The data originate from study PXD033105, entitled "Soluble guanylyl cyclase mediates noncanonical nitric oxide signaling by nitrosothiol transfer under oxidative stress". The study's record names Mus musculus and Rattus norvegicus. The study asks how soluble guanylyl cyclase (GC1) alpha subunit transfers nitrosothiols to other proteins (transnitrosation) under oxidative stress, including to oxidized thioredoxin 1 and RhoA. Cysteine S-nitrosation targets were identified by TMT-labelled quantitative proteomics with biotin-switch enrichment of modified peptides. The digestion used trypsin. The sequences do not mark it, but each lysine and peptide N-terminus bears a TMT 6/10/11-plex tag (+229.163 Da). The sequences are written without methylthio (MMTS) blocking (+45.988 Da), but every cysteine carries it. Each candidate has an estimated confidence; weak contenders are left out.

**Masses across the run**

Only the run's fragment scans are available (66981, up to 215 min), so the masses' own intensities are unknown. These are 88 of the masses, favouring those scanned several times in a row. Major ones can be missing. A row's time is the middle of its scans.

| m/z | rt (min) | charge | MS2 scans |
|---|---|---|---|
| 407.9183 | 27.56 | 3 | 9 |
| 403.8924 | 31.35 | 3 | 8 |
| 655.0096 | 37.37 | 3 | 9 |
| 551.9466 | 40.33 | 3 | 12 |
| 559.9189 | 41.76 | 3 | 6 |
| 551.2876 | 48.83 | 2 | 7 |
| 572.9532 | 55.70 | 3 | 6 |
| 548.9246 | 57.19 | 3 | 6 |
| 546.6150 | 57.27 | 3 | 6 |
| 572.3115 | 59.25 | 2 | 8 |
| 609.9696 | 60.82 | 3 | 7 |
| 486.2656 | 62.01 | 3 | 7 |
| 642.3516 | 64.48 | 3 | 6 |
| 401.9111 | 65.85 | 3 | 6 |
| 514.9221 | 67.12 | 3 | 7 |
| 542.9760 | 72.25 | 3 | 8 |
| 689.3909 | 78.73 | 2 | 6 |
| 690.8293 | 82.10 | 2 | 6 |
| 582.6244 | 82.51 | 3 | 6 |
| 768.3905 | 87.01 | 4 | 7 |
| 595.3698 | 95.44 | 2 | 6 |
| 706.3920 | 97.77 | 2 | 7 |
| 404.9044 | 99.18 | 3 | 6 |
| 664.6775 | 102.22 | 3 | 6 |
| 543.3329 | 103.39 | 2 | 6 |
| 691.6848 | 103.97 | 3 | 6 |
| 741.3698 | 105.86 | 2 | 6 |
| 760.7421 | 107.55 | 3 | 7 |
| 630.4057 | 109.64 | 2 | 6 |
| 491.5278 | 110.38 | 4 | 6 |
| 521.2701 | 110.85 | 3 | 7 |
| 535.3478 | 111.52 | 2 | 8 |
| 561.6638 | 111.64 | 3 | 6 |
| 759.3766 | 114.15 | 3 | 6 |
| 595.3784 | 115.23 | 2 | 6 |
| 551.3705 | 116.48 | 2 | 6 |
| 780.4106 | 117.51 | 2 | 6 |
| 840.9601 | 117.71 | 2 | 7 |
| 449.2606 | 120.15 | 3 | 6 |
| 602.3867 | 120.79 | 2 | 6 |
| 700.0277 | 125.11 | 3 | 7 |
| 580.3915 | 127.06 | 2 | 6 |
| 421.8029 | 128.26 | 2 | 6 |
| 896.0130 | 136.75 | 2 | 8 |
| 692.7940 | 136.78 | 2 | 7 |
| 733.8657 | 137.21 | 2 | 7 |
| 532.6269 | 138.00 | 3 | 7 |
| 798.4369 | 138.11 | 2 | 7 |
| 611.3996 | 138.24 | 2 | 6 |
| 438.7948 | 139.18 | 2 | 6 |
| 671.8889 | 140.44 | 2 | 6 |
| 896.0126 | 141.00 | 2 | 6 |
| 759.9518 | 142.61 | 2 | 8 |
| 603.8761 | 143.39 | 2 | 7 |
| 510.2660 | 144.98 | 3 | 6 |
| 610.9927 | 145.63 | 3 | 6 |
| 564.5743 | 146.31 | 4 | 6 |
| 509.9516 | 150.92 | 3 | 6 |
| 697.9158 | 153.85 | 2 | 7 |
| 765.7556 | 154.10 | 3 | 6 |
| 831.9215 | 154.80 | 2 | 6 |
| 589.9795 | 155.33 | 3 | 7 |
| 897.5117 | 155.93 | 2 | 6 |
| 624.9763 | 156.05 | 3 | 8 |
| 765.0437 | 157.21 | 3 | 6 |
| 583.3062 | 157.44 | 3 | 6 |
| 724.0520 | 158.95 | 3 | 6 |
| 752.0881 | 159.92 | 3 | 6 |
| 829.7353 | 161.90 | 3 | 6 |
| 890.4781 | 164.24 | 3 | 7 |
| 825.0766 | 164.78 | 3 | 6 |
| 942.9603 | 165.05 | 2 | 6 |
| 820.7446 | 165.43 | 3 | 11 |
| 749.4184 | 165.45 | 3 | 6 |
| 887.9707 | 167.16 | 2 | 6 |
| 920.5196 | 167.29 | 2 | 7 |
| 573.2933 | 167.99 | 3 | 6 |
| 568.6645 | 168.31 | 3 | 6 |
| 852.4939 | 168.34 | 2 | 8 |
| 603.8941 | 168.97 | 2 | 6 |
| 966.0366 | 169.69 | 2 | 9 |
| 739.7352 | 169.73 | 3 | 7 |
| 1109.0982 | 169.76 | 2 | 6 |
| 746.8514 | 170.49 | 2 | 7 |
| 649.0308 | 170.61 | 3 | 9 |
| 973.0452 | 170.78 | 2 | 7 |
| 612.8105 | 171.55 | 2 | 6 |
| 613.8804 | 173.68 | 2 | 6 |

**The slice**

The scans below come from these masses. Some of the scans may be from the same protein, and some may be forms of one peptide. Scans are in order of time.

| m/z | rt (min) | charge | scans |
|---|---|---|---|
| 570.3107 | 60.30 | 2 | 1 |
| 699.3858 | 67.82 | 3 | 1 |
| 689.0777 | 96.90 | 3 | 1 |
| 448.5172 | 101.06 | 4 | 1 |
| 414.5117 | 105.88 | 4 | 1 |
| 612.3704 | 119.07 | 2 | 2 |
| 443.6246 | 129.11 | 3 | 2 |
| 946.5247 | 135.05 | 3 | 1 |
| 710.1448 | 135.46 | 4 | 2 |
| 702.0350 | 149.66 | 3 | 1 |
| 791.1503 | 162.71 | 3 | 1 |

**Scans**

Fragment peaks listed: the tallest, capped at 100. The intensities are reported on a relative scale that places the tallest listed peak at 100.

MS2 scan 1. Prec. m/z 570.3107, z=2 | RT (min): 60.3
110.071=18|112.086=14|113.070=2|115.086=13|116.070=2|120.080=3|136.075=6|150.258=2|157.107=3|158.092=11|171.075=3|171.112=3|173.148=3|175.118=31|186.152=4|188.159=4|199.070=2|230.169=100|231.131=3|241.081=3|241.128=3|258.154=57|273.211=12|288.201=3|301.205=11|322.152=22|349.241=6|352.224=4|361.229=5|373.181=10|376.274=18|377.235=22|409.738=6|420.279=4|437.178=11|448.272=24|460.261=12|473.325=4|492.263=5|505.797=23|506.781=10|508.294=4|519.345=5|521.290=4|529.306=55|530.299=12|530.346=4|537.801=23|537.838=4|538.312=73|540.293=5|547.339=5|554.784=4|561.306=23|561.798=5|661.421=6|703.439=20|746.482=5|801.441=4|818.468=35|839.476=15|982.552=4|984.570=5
Proposed sequence: FAVRDM[Oxidation]R (prob. 99%)
Assigned peaks: 112.086 (imm(R-NH3)); 120.080 (imm(F)); 157.107 (y1-H2O); 158.092 (y1-NH3); 175.118 (y1); 230.169 (cleaved tag); 258.154 (y2-CH4SO); 322.152 (y2); 349.241 (a1); 352.224 (b4++); 373.181 (y3-CH4SO); 377.235 (b1); 409.738 (b5++); 420.279 (a2); 437.178 (y3); 448.272 (b2); 519.345 (a3); 538.312 (p-CH4SO++); 547.339 (b3); 561.306 (p-H2O++); 561.798 (p-NH3++); 703.439 (b4); 801.441 (b5-NH3); 818.468 (b5)

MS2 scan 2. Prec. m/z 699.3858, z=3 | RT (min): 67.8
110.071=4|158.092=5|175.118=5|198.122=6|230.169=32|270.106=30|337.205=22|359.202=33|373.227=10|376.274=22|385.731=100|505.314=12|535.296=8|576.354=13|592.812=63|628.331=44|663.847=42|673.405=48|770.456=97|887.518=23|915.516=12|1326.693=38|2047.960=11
Proposed sequence: RQSATAAPGDAAPPAEK (prob. 99%)
Assigned peaks: 230.169 (cleaved tag); 270.106 (int. PGD); 337.205 (y4++); 376.274 (y1); 385.731 (y5++); 505.314 (y2); 535.296 (b9++); 576.354 (y3); 592.812 (b10++); 628.331 (b11++); 663.847 (b12++); 673.405 (y4); 770.456 (y5); 887.518 (a7); 915.516 (b7); 1326.693 (b12)

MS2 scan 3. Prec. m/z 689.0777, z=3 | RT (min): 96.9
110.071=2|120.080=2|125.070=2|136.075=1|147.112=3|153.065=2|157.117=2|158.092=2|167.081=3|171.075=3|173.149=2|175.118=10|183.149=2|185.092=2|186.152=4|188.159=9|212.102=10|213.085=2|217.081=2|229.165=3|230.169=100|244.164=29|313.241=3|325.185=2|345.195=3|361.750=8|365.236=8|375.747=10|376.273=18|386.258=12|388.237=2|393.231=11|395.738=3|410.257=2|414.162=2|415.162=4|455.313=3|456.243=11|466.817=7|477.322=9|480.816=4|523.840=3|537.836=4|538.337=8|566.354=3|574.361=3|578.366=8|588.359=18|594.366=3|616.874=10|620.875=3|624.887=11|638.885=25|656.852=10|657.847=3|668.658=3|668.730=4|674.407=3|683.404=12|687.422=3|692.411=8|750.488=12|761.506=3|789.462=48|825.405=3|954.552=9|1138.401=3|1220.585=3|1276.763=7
Proposed sequence: YKPLNTTPNTTK (prob. 99%)
Assigned peaks: 136.075 (imm(Y)); 230.169 (cleaved tag); 325.185 (int. PLN); 365.236 (a1); 375.747 (b2++); 376.273 (y1); 393.231 (b1); 477.322 (y2); 480.816 (b4++); 537.836 (b5++); 578.366 (y3); 588.359 (b6++); 638.885 (b7++); 674.407 (y4-H2O); 683.404 (p-NH3+++); 692.411 (y4); 750.488 (b2); 789.462 (y5); 1276.763 (b7)

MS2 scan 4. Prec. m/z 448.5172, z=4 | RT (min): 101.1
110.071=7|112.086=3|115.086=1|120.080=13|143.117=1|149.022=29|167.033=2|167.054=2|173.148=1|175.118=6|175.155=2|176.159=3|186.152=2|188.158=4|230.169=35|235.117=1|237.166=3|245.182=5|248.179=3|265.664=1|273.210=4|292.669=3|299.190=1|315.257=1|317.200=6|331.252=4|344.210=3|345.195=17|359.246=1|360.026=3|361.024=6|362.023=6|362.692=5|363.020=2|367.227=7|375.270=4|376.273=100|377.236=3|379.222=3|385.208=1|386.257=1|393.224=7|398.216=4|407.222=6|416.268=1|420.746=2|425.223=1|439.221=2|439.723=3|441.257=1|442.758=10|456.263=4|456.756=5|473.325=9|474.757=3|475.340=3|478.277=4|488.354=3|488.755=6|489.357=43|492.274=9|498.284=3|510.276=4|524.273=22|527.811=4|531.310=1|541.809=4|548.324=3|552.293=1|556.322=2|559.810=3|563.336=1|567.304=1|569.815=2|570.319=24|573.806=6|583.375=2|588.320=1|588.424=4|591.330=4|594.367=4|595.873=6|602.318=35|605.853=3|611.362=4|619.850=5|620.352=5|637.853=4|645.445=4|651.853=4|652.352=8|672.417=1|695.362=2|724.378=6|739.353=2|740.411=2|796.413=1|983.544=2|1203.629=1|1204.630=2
Proposed sequence: DM[Oxidation]RQTVAVGVIK (prob. 99%)
Assigned peaks: 112.086 (imm(R-NH3)); 230.169 (cleaved tag); 245.182 (y2++); 317.200 (a1); 345.195 (b1); 359.246 (y1-NH3); 376.273 (y1); 439.221 (b5++); 488.755 (b6++); 489.357 (y2); 524.273 (b7++); 573.806 (b8++); 588.424 (y3); 602.318 (b9++); 645.445 (y4); 651.853 (b10++); 983.544 (b7-CH4SO); 1203.629 (b9); 1204.630 (b9 isotope)

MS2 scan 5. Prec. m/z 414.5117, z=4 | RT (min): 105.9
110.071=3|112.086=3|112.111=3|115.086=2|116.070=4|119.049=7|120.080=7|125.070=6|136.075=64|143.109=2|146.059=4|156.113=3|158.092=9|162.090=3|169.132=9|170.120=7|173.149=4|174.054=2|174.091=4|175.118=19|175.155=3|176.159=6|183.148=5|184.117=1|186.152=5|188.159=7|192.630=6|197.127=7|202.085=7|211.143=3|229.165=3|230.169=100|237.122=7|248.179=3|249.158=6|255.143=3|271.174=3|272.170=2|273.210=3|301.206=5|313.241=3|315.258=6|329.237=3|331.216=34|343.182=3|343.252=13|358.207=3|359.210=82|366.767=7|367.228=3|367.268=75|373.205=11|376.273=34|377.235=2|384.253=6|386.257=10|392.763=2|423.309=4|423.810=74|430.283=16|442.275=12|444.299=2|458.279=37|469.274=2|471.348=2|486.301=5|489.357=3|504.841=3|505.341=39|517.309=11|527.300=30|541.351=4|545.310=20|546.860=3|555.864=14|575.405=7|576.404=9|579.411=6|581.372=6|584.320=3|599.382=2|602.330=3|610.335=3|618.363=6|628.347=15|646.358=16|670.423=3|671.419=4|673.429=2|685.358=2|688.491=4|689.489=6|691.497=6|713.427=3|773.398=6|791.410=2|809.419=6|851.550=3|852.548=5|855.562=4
Proposed sequence: EVSTYIKK (prob. 99%)
Assigned peaks: 136.075 (imm(Y)); 230.169 (cleaved tag); 331.216 (a1); 359.210 (b1); 367.268 (y2++); 376.273 (y1); 423.810 (y3++); 430.283 (a2); 458.279 (b2); 471.348 (int. IK); 505.341 (y4++); 527.300 (b3-H2O); 545.310 (b3); 546.860 (y5-H2O++); 555.864 (y5++); 599.382 (y6++); 618.363 (a4); 628.347 (b4-H2O); 646.358 (b4); 791.410 (b5-H2O); 809.419 (b5)

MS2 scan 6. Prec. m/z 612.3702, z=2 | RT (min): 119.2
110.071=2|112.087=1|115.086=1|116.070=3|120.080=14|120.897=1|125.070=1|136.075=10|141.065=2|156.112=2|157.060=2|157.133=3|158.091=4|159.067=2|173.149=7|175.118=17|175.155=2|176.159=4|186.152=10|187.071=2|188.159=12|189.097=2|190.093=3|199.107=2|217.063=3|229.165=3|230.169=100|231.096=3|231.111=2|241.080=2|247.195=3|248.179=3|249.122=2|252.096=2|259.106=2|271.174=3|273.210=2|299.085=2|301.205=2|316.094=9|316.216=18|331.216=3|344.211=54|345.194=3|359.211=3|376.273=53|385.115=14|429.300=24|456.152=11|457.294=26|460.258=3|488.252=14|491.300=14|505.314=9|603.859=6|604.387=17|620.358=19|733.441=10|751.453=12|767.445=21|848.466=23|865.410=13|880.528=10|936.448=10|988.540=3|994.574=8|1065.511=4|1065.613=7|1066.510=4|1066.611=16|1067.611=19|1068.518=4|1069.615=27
Proposed sequence: no confident match

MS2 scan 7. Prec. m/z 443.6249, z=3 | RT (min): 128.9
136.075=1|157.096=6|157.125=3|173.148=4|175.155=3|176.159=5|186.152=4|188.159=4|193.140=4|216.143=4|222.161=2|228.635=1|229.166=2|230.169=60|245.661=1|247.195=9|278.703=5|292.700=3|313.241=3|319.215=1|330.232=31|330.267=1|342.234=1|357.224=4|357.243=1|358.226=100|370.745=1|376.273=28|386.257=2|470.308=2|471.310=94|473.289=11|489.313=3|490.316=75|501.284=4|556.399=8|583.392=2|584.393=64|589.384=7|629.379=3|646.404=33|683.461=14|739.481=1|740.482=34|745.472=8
Proposed sequence: QLIVGVNK (prob. 98%)
Assigned peaks: 157.096 (int. VG); 230.169 (cleaved tag); 245.661 (y2++); 330.232 (a1); 358.226 (b1); 376.273 (y1); 471.310 (b2); 473.289 (y2-NH3); 490.316 (y2); 556.399 (a3); 584.393 (b3); 589.384 (y3); 629.379 (y4-NH3); 646.404 (y4); 683.461 (b4); 740.482 (b5); 745.472 (y5)

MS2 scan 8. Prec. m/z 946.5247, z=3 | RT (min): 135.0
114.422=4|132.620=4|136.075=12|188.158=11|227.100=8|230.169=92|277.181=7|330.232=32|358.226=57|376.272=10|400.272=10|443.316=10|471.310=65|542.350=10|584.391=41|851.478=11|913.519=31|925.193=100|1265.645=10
Compared with scan 7, the neutral mass is about 1508.70 Da heavier. The peaks in common include scan 7's b1, b2, b3 and y1.
Proposed sequence: QLIVGVNKM[Oxidation]DSTEPPYSQK (prob. 90%)
Assigned peaks: 136.075 (imm(Y)); 227.100 (int. EP); 230.169 (cleaved tag); 330.232 (a1); 358.226 (b1); 376.272 (y1); 443.316 (a2); 471.310 (b2); 584.391 (b3); 851.478 (y5); 925.193 (p-CH4SO+++); 1265.645 (y9)

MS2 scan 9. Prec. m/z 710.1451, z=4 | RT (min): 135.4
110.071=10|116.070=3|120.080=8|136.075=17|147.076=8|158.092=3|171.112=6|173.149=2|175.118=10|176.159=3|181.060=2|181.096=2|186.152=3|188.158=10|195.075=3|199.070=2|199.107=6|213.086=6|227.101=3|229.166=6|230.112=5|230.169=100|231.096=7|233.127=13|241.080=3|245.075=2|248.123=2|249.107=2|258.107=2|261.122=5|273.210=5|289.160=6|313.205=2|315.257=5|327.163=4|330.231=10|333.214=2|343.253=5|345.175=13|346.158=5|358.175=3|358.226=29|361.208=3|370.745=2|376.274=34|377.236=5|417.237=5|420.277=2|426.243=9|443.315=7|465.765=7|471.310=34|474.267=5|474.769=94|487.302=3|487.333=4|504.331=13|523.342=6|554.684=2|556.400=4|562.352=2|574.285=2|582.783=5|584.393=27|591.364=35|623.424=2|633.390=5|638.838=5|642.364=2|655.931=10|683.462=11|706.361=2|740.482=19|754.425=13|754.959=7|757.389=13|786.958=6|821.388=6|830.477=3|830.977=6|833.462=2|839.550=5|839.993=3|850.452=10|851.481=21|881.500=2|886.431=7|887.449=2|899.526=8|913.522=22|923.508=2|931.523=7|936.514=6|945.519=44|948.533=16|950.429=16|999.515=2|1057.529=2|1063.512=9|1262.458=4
Same neutral mass as scan 8, in a different charge state and at about the same time. The peaks in common include that scan's b1, b2, b3, y1 and y5.
Proposed sequence: QLIVGVNKM[Oxidation]DSTEPPYSQK (prob. 99%)
Assigned peaks: 136.075 (imm(Y)); 199.107 (int. EP-CO); 213.086 (int. TE-H2O); 227.101 (int. EP); 230.169 (cleaved tag); 231.096 (int. TE); 233.127 (int. PY-CO); 261.122 (int. PY); 330.231 (a1); 358.175 (int. PPY); 358.226 (b1); 376.274 (y1); 417.237 (y5-H2O++); 426.243 (y5++); 443.315 (a2); 465.765 (y6-H2O++); 471.310 (b2); 474.769 (y6++); 487.302 (y2-NH3); 504.331 (y2); 556.400 (a3); 584.393 (b3); 591.364 (y3); 655.931 (b8++); 683.462 (b4); 740.482 (b5); 754.425 (y4); 786.958 (b10++); 830.477 (b11++); 830.977 (b11++ isotope); 833.462 (y5-H2O); 839.550 (b6); 851.481 (y5); 936.514 (b13-H2O++); 945.519 (b13++); 948.533 (y6)

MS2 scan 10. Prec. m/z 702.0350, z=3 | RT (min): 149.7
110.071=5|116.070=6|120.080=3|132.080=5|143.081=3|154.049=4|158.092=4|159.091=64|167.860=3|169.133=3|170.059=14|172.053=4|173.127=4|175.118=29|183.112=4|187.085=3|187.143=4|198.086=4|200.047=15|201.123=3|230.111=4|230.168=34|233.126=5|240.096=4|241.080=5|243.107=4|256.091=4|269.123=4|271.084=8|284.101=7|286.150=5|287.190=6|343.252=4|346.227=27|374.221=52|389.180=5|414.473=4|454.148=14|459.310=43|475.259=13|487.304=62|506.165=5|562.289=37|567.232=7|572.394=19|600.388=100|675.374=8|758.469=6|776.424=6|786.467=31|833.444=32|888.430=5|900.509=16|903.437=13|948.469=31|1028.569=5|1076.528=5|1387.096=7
Proposed sequence: GSLLWNQQDGTLSATQR (prob. 99%)
Assigned peaks: 158.092 (y1-NH3); 159.091 (imm(W)); 173.127 (int. SL-CO); 175.118 (y1); 183.112 (int. SL-H2O); 201.123 (int. SL); 230.111 (int. TQ); 230.168 (cleaved tag); 243.107 (int. NQ); 286.150 (y2-NH3); 287.190 (b1); 346.227 (a2); 374.221 (b2); 459.310 (a3); 475.259 (y4); 487.304 (b3); 562.289 (y5); 572.394 (a4); 600.388 (b4); 675.374 (y6); 758.469 (a5); 776.424 (y7); 786.467 (b5); 833.444 (y8); 900.509 (b6); 948.469 (y9); 1028.569 (b7); 1076.528 (y10)

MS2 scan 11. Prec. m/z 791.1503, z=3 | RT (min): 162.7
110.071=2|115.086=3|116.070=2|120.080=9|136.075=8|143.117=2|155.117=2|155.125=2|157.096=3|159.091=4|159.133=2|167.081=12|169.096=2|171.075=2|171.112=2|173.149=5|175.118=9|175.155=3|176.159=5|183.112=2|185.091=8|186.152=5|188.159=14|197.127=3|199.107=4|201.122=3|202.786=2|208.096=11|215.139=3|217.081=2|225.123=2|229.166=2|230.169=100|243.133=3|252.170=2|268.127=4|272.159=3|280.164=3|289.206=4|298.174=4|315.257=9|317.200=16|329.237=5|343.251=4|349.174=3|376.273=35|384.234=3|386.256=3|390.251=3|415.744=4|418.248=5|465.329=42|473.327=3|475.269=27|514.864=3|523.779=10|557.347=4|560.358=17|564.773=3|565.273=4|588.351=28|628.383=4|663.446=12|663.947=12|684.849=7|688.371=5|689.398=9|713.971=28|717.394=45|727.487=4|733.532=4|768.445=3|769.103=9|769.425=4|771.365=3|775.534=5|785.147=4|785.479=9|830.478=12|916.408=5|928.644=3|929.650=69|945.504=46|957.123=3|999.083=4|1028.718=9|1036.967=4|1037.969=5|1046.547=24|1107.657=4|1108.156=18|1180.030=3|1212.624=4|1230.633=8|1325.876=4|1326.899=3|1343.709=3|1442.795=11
Proposed sequence: STGLELDTPSLVPVKK (prob. 99%)
Assigned peaks: 143.117 (int. GL-CO); 157.096 (int. PS-CO); 167.081 (int. PS-H2O); 171.112 (int. GL); 183.112 (int. SL-H2O); 185.091 (int. PS); 197.127 (int. VP); 199.107 (int. TP); 201.122 (int. SL); 215.139 (int. LE-CO); 217.081 (int. DT); 225.123 (int. LE-H2O); 230.169 (cleaved tag); 243.133 (int. LE); 272.159 (int. TGL); 280.164 (int. PSL-H2O); 289.206 (a1); 298.174 (int. PSL); 317.200 (b1); 376.273 (y1); 390.251 (a2); 418.248 (b2); 465.329 (y4++); 475.269 (b3); 514.864 (y5++); 560.358 (a4); 588.351 (b4); 663.446 (y8++); 663.947 (y8++ isotope); 689.398 (a5); 713.971 (y9++); 717.394 (b5); 733.532 (y2); 785.147 (p-H2O+++); 785.479 (p-NH3+++); 830.478 (b6); 929.650 (y4); 945.504 (b7); 1028.718 (y5); 1046.547 (b8); 1212.624 (b10-H2O); 1230.633 (b10); 1325.876 (y8); 1343.709 (b11); 1442.795 (b12)

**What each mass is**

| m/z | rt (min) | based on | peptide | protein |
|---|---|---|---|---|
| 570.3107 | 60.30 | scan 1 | FAVRDM[Oxidation]R | Eef1a1 (or a close relative) |
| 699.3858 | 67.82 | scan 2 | RQSATAAPGDAAPPAEK | Ppp1r10 |
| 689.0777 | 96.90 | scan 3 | YKPLNTTPNTTK | Ppp1r10 |
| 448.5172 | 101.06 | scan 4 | DM[Oxidation]RQTVAVGVIK | Eef1a1 (or a close relative) |
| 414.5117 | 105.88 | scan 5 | EVSTYIKK | Eef1a1 |
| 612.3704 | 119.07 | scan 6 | unknown | - |
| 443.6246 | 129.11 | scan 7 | QLIVGVNK | Eef1a1 (or a close relative) |
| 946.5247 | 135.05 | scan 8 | QLIVGVNKM[Oxidation]DSTEPPYSQK | Eef1a1 |
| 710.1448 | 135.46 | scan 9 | QLIVGVNKM[Oxidation]DSTEPPYSQK | Eef1a1 |
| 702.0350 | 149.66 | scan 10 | GSLLWNQQDGTLSATQR | Emc10 |
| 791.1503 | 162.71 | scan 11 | STGLELDTPSLVPVKK | Ppp1r10 |

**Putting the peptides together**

- Scans 1, 4, 5, 7, 8 and 9: 5 peptides of Elongation factor 1-alpha 1 (Eef1a1, P62630, Rattus norvegicus). These scans cover residues 147-165, 173-180 and 424-439 of its 462 residues. 3 of the peptides could also come from a close relative.
- Scans 2, 3 and 11: 3 peptides of Serine/threonine-protein phosphatase 1 regulatory subunit 10 (Ppp1r10, O55000, Rattus norvegicus). These scans cover residues 210-225, 245-261 and 263-274 of its 872 residues.